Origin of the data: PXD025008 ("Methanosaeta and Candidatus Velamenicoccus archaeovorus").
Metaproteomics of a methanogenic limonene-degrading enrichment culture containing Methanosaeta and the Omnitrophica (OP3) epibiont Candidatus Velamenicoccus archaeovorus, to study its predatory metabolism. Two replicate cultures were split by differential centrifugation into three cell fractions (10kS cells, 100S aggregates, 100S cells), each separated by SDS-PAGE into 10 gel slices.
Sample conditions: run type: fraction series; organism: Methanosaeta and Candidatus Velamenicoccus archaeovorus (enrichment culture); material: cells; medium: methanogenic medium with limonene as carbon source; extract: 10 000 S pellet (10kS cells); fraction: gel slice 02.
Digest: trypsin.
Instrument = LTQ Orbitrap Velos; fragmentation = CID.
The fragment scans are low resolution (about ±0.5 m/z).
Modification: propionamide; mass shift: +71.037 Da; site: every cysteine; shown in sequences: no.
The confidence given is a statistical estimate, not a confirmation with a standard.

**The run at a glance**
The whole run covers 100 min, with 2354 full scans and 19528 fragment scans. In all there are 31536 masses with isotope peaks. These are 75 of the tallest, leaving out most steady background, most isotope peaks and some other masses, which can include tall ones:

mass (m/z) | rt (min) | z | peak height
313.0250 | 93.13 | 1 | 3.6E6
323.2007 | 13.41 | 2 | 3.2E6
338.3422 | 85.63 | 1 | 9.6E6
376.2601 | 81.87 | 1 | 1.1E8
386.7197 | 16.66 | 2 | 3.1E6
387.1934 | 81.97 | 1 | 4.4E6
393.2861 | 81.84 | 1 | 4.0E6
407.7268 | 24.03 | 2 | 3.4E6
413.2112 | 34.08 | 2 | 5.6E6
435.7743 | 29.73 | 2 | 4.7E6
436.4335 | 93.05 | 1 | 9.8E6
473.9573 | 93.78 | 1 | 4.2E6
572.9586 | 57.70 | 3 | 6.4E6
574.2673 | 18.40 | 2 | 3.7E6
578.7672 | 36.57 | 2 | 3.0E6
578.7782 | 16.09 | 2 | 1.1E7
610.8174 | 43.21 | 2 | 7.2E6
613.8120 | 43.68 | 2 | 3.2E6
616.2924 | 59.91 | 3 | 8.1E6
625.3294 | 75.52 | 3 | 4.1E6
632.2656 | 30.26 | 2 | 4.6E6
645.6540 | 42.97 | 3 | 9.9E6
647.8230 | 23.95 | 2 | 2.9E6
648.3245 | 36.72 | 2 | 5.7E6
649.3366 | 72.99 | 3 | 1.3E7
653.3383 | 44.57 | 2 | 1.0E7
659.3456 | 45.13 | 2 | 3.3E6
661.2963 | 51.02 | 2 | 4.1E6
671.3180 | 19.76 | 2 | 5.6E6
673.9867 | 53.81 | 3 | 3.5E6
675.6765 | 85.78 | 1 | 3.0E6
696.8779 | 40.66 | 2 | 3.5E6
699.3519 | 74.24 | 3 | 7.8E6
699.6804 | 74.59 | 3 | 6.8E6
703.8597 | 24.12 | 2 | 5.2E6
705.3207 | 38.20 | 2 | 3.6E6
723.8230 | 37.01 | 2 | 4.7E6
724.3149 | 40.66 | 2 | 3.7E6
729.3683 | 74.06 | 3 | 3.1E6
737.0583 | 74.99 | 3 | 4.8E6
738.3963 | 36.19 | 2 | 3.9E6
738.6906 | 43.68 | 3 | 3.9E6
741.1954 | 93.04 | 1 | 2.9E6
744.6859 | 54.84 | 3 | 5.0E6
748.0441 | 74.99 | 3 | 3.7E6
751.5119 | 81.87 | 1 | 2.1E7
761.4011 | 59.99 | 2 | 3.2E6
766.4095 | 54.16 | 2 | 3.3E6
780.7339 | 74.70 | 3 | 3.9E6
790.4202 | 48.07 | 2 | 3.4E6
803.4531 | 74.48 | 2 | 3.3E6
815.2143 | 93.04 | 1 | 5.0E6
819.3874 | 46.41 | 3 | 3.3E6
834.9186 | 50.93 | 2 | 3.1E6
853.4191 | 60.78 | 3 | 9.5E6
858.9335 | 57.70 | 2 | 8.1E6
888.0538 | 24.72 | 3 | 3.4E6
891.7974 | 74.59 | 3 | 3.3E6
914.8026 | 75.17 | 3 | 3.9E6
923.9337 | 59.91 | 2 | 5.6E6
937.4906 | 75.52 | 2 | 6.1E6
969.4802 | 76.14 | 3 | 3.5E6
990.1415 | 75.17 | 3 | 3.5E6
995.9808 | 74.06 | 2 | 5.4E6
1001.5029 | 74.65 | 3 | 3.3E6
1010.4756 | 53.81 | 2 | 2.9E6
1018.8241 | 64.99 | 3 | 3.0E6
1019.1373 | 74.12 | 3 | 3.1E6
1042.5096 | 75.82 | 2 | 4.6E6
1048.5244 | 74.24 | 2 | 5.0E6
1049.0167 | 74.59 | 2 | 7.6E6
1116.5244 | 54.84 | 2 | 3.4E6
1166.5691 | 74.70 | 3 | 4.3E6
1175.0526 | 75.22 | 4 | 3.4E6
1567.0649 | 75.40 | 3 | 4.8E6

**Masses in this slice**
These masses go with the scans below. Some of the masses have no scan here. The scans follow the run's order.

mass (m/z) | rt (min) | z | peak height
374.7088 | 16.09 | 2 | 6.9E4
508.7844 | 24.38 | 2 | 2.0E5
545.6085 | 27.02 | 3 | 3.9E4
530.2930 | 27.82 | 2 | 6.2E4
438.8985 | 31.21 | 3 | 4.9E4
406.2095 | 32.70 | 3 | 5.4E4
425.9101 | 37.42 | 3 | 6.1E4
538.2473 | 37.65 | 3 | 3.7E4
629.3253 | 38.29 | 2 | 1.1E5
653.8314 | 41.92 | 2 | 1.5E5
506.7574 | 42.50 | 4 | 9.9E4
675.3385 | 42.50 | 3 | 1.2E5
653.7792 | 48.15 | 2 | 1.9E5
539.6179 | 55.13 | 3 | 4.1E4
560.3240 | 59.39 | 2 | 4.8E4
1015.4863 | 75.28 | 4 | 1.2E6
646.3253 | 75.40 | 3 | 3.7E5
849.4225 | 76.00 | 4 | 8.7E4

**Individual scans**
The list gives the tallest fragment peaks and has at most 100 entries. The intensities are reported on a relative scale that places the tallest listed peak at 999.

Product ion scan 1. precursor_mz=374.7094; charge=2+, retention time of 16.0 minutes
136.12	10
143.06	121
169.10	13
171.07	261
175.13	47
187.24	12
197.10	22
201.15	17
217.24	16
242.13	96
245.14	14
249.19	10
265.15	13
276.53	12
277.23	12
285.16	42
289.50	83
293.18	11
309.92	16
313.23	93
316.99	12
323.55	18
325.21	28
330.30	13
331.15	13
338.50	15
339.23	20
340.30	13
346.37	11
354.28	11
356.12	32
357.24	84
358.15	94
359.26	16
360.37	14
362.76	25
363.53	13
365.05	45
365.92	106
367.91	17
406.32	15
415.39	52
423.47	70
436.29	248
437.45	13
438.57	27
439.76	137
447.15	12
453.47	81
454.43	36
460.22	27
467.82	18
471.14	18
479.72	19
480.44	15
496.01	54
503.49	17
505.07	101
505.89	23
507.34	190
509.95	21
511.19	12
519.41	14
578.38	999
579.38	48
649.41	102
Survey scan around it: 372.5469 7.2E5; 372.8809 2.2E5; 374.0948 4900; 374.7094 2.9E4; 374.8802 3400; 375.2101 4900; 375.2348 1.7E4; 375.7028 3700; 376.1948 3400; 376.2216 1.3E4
Proposed sequence: VAAAFNR
Conf.: 99%
Labelled peaks: {"y1": 175.13, "y3": 436.29, "y4": 507.34, "y5": 578.38, "y6": 649.41, "y6 2+": 325.21, "b2": 171.07, "b3": 242.13, "b4": 313.23, "b5": 460.22, "a2": 143.06, "a4": 285.16, "parent-H2O 2+": 365.92, "y3 M+1": 437.45, "y5 M+1": 579.38}

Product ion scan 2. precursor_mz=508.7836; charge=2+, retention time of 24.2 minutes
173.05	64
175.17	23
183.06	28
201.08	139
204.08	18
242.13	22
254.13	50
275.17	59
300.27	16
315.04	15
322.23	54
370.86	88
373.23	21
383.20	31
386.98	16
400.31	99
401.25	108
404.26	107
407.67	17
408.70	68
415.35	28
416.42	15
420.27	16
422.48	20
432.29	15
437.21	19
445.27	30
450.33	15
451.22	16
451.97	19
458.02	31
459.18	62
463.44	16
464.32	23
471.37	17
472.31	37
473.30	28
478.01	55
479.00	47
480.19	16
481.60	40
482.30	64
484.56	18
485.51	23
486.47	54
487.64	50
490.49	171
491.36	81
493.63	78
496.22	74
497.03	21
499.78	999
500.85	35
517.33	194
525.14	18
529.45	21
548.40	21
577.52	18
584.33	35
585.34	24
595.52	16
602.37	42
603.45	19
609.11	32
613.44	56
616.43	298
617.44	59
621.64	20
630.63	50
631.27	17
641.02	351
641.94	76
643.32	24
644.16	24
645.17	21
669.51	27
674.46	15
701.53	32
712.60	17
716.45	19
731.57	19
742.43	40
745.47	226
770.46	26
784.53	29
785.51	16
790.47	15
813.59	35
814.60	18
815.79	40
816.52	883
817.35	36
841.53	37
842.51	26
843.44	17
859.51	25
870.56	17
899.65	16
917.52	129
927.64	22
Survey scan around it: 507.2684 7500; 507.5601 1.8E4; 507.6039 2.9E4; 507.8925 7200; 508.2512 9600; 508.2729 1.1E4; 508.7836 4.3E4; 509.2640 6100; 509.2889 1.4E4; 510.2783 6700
Proposed sequence: VTAEVIEAGK
Conf.: 99%
Labelled peaks: {"y3": 275.17, "y4": 404.26, "y5": 517.33, "y6": 616.43, "y7": 745.47, "y8": 816.52, "y9": 917.52, "b2": 201.08, "b4": 401.25, "b6": 613.44, "b7": 742.43, "b8": 813.59, "b2-H2O": 183.06, "b3-H2O": 254.13, "b4-H2O": 383.20, "b5-H2O": 482.30, "a5": 472.31, "parent-H2O 2+": 499.78, "y6 M+1": 617.44, "b8 M+1": 814.60, "y8 M+1": 817.35}

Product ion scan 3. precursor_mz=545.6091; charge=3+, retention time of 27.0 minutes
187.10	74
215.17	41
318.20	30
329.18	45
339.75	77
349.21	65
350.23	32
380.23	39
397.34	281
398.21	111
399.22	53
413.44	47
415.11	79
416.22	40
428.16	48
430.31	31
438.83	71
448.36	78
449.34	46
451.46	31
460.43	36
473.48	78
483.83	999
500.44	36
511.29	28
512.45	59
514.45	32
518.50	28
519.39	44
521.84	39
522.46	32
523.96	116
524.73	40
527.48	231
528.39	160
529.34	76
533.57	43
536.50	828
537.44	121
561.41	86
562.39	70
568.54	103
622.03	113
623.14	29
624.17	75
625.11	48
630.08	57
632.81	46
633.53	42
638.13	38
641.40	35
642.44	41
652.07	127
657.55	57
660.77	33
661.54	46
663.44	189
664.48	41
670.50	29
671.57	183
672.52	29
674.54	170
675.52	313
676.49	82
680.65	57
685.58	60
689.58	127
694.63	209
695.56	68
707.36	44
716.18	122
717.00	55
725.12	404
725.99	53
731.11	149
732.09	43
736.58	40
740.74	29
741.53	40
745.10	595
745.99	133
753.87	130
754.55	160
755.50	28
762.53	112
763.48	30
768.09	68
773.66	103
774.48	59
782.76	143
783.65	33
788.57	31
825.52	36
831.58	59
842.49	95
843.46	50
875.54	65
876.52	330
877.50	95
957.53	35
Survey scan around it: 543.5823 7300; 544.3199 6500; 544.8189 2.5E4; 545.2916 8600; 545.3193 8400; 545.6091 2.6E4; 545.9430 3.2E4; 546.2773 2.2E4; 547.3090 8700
Proposed sequence: ADAIERGEDREVFK
Conf.: 99%
Labelled peaks: {"y6 2+": 397.34, "y9 2+": 568.54, "y11 2+": 689.58, "y12 2+": 725.12, "y12 3+": 483.83, "y13 2+": 782.76, "b2": 187.10, "b8": 842.49, "b9": 957.53, "b11 2+": 622.03, "b12 2+": 671.57, "b13 2+": 745.10, "b8 M+1": 843.46}

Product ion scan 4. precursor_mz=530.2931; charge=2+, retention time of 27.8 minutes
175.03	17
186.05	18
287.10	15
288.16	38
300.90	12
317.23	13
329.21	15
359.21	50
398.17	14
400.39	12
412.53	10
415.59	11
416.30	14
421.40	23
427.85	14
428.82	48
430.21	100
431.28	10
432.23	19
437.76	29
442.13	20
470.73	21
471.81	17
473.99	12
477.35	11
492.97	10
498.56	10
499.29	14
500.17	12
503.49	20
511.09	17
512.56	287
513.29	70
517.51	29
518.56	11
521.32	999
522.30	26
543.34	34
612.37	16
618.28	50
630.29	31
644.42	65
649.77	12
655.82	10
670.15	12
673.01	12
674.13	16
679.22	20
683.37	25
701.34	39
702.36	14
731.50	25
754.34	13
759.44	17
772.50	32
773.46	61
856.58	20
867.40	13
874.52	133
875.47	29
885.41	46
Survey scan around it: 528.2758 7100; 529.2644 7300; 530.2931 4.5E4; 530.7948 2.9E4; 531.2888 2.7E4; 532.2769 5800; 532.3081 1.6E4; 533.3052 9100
Proposed sequence: GQTETLAAIR
Conf.: 99%
Labelled peaks: {"y2": 288.16, "y3": 359.21, "y4": 430.21, "y5": 543.34, "y6": 644.42, "y7": 773.46, "y8": 874.52, "y8 2+": 437.76, "b6": 630.29, "b7": 701.34, "b8": 772.50, "b9": 885.41, "b7-H2O": 683.37, "parent-H2O 2+": 521.32, "y4 M+1": 431.28, "b7 M+1": 702.36, "y8 M+1": 875.47}

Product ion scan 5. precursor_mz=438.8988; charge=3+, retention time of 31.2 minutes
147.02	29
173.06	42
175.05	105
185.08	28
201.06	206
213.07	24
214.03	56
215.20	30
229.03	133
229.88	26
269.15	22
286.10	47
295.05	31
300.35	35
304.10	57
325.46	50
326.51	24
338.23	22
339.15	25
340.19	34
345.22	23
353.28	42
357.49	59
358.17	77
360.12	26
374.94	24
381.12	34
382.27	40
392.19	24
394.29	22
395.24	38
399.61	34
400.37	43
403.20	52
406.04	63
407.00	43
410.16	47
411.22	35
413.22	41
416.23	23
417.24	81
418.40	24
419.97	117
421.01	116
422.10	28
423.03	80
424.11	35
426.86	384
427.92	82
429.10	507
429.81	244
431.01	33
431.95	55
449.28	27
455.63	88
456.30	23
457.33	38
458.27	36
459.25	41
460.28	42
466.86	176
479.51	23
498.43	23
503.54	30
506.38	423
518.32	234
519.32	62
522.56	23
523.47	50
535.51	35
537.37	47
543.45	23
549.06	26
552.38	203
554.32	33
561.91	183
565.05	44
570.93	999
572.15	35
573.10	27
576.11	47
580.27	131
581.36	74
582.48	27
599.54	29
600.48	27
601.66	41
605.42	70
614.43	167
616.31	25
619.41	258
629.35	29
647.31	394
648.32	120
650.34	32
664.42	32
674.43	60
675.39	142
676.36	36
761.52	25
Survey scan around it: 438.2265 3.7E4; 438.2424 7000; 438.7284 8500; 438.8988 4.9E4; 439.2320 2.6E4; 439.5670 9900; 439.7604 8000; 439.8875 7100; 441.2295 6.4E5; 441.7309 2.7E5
Proposed sequence: SSETFILHQPR
Conf.: 99%
Labelled peaks: {"y4": 537.37, "y5": 650.34, "y7 2+": 455.63, "y8 2+": 506.38, "y10 2+": 614.43, "b3": 304.10, "b5": 552.38, "b6-H2O": 647.31, "y1 or b2": 175.05, "b10-H2O 2+ or y9-H2O 2+": 561.91, "y9 2+ or b10 2+": 570.93, "b6-H2O M+1": 648.32}

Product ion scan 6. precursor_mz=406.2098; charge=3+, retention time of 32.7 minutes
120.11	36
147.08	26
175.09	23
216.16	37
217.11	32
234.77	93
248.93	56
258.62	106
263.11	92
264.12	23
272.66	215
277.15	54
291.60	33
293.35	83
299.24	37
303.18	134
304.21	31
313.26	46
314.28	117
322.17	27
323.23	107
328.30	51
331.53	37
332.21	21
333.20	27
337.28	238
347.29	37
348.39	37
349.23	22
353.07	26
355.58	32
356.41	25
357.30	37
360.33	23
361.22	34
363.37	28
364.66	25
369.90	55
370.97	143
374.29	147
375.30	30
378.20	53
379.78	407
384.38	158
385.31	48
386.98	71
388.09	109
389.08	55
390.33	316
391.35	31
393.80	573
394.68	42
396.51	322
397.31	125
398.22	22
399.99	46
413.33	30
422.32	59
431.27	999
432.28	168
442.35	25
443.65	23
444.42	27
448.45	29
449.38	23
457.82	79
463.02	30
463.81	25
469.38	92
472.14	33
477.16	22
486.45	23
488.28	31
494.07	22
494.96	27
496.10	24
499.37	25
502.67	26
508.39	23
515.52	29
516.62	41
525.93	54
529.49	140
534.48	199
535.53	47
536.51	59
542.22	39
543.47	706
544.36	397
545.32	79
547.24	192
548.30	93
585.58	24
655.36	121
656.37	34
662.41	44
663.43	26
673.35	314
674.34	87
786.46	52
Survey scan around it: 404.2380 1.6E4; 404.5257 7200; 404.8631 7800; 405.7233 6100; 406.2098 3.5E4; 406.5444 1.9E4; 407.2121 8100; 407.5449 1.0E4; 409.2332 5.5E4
Proposed sequence: MGHAFELGAGVK
Conf.: 99%
Labelled peaks: {"y1": 147.08, "y3": 303.18, "y4": 374.29, "y5": 431.27, "y11 2+": 543.47, "b7": 786.46, "b7 2+": 393.80, "y11-H2O 2+": 534.48, "y6 2+ or b5 2+": 272.66, "b6 2+ or y7 2+": 337.28, "y7-H2O or b6-H2O": 655.36, "b6 or y7": 673.35, "immonium F": 120.11, "y4 M+1": 375.30, "y5 M+1": 432.28}

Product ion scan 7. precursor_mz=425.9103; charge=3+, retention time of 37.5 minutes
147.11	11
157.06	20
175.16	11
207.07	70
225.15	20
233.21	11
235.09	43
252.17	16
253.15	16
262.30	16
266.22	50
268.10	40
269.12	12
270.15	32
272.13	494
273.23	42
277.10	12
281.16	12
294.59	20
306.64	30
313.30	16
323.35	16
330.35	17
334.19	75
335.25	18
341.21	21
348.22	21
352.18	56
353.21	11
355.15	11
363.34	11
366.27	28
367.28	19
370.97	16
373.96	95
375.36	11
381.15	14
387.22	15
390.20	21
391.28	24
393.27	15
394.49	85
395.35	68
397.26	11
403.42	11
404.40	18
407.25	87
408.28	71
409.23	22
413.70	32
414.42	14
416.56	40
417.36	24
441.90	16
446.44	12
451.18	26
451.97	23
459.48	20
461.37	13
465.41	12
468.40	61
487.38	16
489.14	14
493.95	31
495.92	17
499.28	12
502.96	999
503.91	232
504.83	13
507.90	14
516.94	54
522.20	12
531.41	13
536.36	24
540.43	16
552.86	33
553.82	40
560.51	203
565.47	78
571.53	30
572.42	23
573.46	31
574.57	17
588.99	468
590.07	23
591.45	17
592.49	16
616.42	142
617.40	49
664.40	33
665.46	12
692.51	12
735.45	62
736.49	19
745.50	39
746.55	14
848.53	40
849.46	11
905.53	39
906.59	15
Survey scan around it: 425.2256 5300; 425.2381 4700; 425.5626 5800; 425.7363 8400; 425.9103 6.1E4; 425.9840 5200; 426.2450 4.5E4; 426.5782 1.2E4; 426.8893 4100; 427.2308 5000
Proposed sequence: VGLAQALVHDPR
Conf.: 99%
Labelled peaks: {"y2": 272.13, "y8 2+": 468.40, "y10 2+": 560.51, "y10 3+": 373.96, "y11 2+": 588.99, "b2": 157.06, "b3": 270.15, "b4": 341.21, "b10 2+": 502.96}

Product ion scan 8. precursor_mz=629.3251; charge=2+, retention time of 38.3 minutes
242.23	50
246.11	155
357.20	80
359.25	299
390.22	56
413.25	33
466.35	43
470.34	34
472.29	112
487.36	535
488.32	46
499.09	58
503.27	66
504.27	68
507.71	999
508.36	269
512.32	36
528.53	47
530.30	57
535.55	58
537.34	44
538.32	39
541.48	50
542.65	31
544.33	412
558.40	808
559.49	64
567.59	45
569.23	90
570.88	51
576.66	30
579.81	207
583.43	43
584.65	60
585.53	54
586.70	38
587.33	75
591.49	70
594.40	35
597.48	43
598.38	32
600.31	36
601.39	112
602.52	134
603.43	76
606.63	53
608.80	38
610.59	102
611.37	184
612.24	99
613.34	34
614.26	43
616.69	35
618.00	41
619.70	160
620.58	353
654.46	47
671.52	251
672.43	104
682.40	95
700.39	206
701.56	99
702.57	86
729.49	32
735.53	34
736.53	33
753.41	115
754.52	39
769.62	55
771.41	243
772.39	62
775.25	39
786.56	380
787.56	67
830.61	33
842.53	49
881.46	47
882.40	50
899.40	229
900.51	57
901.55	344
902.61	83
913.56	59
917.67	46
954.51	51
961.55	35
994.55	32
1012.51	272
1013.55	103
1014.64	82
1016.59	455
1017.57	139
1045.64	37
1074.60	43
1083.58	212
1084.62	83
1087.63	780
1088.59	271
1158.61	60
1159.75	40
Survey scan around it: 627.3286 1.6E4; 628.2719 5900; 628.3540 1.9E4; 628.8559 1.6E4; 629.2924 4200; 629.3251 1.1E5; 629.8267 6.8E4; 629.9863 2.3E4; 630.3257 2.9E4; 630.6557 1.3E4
Proposed sequence: VAADDDLAQIAR
Conf.: 99%
Labelled peaks: {"y2": 246.11, "y3": 359.25, "y4": 487.36, "y5": 558.40, "y6": 671.52, "y7": 786.56, "y8": 901.55, "y9": 1016.59, "y10": 1087.63, "y10 2+": 544.33, "y11": 1158.61, "y11 2+": 579.81, "b3": 242.23, "b4": 357.20, "b5": 472.29, "b6": 587.33, "b7": 700.39, "b8": 771.41, "b9": 899.40, "b10": 1012.51, "b11": 1083.58, "y4-NH3": 470.34, "y6-NH3": 654.46, "b6-H2O": 569.23, "b7-H2O": 682.40, "b8-H2O": 753.41, "b9-H2O": 881.46, "b9-NH3": 882.40, "b10-H2O": 994.55, "parent-H2O 2+": 620.58, "y4 M+1": 488.32, "y5 M+1": 559.49, "y6 M+1": 672.43, "b7 M+1": 701.56, "b8-H2O M+1": 754.52, "b8 M+1": 772.39, "y7 M+1": 787.56, "b9 M+1": 900.51, "y8 M+1": 902.61, "b10 M+1": 1013.55, "y9 M+1": 1017.57, "b11 M+1": 1084.62, "y10 M+1": 1088.59, "y11 M+1": 1159.75}

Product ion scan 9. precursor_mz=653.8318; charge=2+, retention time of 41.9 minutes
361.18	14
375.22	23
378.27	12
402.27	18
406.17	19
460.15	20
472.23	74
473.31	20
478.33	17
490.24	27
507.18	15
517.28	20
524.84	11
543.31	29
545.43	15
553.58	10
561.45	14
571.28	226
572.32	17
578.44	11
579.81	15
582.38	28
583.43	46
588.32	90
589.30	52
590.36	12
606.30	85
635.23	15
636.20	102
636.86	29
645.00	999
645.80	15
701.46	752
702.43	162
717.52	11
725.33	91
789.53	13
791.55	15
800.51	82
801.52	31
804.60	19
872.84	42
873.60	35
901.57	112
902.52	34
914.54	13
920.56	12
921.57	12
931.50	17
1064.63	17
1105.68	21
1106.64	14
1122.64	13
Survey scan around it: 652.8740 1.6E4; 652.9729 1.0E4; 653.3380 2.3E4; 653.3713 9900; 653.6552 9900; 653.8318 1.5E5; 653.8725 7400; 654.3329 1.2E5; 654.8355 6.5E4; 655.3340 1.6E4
Proposed sequence: QGGYTVPAMNLR
Conf.: 99%
Labelled peaks: {"y6": 701.46, "y7": 800.51, "y8": 901.57, "b6": 606.30, "b5-NH3": 490.24, "b6-H2O": 588.32, "parent-H2O 2+": 645.00, "y6 M+1": 702.43, "y7 M+1": 801.52, "y8 M+1": 902.52}

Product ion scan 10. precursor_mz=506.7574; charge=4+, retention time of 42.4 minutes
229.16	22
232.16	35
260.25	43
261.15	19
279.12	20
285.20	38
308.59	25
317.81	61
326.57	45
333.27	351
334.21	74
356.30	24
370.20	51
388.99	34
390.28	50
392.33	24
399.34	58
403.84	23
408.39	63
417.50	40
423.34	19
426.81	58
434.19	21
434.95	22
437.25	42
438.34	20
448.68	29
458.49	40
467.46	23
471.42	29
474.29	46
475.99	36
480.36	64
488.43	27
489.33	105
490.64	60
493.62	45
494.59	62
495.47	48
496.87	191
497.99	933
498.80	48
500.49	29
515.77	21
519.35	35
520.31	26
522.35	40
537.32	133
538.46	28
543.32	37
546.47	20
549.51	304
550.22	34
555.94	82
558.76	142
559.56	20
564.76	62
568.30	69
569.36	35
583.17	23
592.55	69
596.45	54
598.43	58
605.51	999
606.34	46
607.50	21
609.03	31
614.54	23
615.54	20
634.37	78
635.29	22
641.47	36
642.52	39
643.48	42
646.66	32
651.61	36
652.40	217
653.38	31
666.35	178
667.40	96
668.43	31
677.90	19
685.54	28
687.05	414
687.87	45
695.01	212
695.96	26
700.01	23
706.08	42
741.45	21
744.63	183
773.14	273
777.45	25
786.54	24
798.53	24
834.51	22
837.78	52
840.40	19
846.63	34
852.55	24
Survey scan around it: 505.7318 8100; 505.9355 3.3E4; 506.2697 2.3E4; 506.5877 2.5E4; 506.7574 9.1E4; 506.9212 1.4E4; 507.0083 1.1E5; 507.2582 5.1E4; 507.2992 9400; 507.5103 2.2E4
Proposed sequence: KAGLPEDGKVDVYDGFTGR
Conf.: 99%
Labelled peaks: {"y3": 333.27, "y4": 480.36, "y5": 537.32, "y6": 652.40, "b5": 467.46, "b12 2+": 605.51, "b13 2+": 687.05, "b14 2+": 744.63, "b14 3+": 496.87, "b15 2+": 773.14, "b10-H2O 2+": 489.33, "b11 2+ or y10-H2O 2+": 555.94, "y5 M+1": 538.46, "y6 M+1": 653.38}

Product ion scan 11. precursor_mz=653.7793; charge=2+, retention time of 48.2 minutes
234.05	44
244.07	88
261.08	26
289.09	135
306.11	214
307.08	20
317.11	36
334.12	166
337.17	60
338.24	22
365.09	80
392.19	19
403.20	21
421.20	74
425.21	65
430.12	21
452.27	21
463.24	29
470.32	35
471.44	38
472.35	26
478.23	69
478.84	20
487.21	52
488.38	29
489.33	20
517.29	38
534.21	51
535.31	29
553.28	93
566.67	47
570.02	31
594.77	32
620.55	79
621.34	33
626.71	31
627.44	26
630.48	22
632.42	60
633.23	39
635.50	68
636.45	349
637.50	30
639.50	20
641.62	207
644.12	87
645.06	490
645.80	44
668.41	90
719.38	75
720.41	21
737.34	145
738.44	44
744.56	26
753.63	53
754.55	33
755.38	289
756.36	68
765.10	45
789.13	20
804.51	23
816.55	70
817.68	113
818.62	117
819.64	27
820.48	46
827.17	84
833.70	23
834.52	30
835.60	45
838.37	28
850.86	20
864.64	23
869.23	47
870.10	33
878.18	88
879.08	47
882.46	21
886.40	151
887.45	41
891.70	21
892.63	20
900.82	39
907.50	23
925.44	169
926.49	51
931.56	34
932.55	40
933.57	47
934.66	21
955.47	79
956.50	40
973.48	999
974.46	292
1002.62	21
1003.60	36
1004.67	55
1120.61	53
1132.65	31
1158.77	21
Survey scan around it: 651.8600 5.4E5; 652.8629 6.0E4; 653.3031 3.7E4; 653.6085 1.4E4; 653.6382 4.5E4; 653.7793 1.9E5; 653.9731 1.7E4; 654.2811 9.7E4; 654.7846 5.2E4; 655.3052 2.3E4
Proposed sequence: WFSMSDQSYR
Conf.: 99%
Labelled peaks: {"y2": 338.24, "y3": 425.21, "y4": 553.28, "y5": 668.41, "y6": 755.38, "y7": 886.40, "y8": 973.48, "b2": 334.12, "b3": 421.20, "b7": 882.46, "y6-H2O": 737.34, "y8-H2O": 955.47, "b3-H2O": 403.20, "b4-H2O": 534.21, "a2": 306.11, "parent-H2O 2+": 645.06, "y6-H2O M+1": 738.44, "y6 M+1": 756.36, "y7 M+1": 887.45, "y8 M+1": 974.46}

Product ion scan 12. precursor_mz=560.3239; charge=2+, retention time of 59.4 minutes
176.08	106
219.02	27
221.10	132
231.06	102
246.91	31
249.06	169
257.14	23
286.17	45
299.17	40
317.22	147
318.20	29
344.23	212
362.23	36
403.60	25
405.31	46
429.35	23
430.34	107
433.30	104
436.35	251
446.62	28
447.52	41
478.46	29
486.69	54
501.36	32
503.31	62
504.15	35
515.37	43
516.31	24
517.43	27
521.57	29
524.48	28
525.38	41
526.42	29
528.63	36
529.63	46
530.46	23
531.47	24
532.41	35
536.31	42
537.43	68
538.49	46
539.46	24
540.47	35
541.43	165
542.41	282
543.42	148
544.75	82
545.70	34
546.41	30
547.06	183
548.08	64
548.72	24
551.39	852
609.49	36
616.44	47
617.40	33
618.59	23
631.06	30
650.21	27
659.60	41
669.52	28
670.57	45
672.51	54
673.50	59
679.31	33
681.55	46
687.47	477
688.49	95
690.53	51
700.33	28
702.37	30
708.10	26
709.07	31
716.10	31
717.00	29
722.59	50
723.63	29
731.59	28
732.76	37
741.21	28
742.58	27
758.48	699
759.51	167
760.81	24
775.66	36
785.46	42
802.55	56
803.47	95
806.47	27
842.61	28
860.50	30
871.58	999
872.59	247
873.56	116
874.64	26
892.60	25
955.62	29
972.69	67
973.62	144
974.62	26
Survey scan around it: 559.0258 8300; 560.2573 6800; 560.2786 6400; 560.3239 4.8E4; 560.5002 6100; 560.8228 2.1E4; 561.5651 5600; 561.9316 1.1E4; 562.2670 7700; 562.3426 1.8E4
Proposed sequence: FTLAQELGLK
Conf.: 99%
Labelled peaks: {"y3": 317.22, "y4": 430.34, "y6": 687.47, "y7": 758.48, "y8": 871.58, "y8 2+": 436.35, "y9": 972.69, "b2": 249.06, "b3": 362.23, "b4": 433.30, "b7": 803.47, "b8": 860.50, "b9": 973.62, "y5-H2O": 541.43, "y5-NH3": 542.41, "b2-H2O": 231.06, "b3-H2O": 344.23, "b7-H2O": 785.46, "a2": 221.10, "a4": 405.31, "parent-H2O 2+": 551.39, "y6 M+1": 688.49, "y7 M+1": 759.51, "y8 M+1": 872.59, "b9 M+1": 974.62}

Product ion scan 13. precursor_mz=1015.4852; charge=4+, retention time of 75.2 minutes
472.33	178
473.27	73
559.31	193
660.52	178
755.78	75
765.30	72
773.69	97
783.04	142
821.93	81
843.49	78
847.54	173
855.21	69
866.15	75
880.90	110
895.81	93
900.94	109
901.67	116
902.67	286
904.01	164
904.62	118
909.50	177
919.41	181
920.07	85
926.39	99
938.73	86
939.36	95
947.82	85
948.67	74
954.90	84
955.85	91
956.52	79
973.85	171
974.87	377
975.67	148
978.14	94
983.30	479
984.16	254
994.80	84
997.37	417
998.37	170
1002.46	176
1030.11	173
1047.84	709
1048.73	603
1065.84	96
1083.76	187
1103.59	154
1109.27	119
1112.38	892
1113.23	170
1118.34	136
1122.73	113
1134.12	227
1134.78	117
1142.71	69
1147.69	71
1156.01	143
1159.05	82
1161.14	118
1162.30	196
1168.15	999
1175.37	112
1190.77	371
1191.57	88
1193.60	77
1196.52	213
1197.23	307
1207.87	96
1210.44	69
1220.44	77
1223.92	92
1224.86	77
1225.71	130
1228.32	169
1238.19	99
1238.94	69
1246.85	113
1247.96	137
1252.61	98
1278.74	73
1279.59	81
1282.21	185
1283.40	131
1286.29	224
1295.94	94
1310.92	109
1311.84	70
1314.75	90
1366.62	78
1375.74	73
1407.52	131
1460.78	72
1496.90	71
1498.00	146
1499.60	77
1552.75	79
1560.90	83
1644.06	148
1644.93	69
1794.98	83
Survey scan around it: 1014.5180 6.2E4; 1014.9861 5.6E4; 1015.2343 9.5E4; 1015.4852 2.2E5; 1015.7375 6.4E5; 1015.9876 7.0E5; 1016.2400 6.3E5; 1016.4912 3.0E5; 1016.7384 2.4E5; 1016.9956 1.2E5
Proposed sequence: FNVLDFDTFQHLSELSAEEPATAWSTGYELTSPVTR
Conf.: 99%
Labelled peaks: {"y4": 472.33, "y5": 559.31, "y6": 660.52, "y7": 773.69, "y8": 902.67, "y9": 1065.84, "y10": 1122.73, "y12": 1310.92, "y13": 1496.90, "y20 2+": 1083.76, "b13 2+": 783.04, "b14 2+": 847.54, "b15 2+": 904.01, "b16 2+": 947.82, "b18 2+": 1047.84, "b19 2+": 1112.38, "b22 2+": 1246.85, "b23 2+": 1282.21, "b27 2+": 1498.00, "b29 2+": 1644.06, "b17 2+ or y18 2+": 983.30, "y4 M+1": 473.27, "y12 M+1": 1311.84}

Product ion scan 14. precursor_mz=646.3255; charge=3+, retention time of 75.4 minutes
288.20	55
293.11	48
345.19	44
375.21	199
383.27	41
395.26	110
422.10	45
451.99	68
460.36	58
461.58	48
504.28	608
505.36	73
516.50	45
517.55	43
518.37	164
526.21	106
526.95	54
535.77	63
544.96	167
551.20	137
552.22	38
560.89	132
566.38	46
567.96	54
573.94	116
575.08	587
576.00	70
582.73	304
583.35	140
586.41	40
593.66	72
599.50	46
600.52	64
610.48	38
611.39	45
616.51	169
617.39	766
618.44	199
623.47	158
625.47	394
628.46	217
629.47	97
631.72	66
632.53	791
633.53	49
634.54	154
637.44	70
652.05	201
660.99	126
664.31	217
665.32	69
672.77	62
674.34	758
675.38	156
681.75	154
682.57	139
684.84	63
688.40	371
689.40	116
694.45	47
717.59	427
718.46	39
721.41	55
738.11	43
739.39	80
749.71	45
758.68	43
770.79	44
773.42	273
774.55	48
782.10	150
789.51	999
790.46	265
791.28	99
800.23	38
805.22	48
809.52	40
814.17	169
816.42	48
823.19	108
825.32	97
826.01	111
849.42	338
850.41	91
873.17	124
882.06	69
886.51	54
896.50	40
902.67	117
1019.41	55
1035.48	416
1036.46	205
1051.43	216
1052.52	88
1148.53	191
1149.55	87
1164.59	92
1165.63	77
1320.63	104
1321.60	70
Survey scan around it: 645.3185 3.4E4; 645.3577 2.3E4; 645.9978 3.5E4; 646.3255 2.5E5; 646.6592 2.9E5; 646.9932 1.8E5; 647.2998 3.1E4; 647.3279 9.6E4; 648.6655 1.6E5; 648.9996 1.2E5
Proposed sequence: YEEELGQWITAIESIR
Conf.: 99%
Labelled peaks: {"y2": 288.20, "y3": 375.21, "y4": 504.28, "y5": 617.39, "y6": 688.40, "y7": 789.51, "y7 2+": 395.26, "y8": 902.67, "y8 2+": 451.99, "y9 2+": 544.96, "y11 2+": 637.44, "y13 2+": 758.68, "y14 2+": 823.19, "b2": 293.11, "b3": 422.10, "b4": 551.20, "b5": 664.31, "b6": 721.41, "b7": 849.42, "b8": 1035.48, "b8 2+": 518.37, "b9": 1148.53, "b9 2+": 575.08, "b10 2+": 625.47, "b11": 1320.63, "b11 2+": 660.99, "b12 2+": 717.59, "b13 2+": 782.10, "b14 2+": 825.32, "b15 2+": 882.06, "y11-H2O 2+": 628.46, "b10-H2O 2+": 616.51, "b11-H2O 2+": 652.05, "b14-H2O 2+": 816.42, "b15-H2O 2+": 873.17, "y4 M+1": 505.36, "b4 M+1": 552.22, "y5 M+1": 618.44, "b5 M+1": 665.32, "y6 M+1": 689.40, "y7 M+1": 790.46, "b7 M+1": 850.41, "b8 M+1": 1036.46, "b9 M+1": 1149.55, "b11 M+1": 1321.60}

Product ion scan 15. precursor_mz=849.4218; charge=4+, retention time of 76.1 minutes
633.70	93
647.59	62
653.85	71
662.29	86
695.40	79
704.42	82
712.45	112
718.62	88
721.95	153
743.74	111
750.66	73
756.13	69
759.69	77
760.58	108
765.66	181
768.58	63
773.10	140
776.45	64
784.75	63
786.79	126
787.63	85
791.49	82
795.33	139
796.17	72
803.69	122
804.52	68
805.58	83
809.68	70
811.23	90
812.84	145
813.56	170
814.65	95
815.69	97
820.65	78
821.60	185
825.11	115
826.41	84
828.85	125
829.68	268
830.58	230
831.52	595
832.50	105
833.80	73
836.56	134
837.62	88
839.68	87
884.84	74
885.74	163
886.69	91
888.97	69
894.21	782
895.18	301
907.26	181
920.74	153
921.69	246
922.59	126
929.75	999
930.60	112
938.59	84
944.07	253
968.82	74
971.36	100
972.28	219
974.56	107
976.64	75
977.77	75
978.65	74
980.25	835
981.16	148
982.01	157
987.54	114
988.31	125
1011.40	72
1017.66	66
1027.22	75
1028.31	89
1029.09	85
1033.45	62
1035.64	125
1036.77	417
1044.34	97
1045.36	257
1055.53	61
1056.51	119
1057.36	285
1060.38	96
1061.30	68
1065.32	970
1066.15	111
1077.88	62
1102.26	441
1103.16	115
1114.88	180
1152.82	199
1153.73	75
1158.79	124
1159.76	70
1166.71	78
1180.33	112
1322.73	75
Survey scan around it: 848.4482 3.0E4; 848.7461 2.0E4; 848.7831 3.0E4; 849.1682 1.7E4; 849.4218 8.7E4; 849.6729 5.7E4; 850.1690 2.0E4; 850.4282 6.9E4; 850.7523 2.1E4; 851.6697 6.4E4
Proposed sequence: FNTAMFPILMVGITAEQSYPELFDM(ox)IDKR selected as M+1
Conf.: 95%
Labelled peaks: {"y14 2+": 894.21, "y15 2+": 929.75, "y16 2+": 980.25, "y17 2+": 1036.77, "y18 2+": 1065.32, "y19 2+": 1114.88, "y20 2+": 1180.33, "b6": 712.45, "b10": 1166.71, "b12": 1322.73, "b18 2+": 976.64, "y6-NH3": 776.45}

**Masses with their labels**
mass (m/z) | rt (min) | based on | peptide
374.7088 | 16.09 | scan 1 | VAAAFNR
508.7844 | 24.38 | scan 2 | VTAEVIEAGK
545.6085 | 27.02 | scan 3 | ADAIERGEDREVFK
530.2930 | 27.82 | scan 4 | GQTETLAAIR
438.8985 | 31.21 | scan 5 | SSETFILHQPR
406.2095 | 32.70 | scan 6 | MGHAFELGAGVK
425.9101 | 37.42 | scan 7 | VGLAQALVHDPR
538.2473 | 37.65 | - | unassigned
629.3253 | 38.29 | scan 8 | VAADDDLAQIAR
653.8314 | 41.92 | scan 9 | QGGYTVPAMNLR
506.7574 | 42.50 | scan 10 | KAGLPEDGKVDVYDGFTGR
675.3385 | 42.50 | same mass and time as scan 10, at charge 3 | KAGLPEDGKVDVYDGFTGR
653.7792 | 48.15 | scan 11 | WFSMSDQSYR
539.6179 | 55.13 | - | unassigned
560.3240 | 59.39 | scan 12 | FTLAQELGLK
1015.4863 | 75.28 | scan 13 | FNVLDFDTFQHLSELSAEEPATAWSTGYELTSPVTR
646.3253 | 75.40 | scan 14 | YEEELGQWITAIESIR
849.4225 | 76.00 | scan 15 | FNTAMFPILMVGITAEQSYPELFDM(ox)IDKR selected as M+1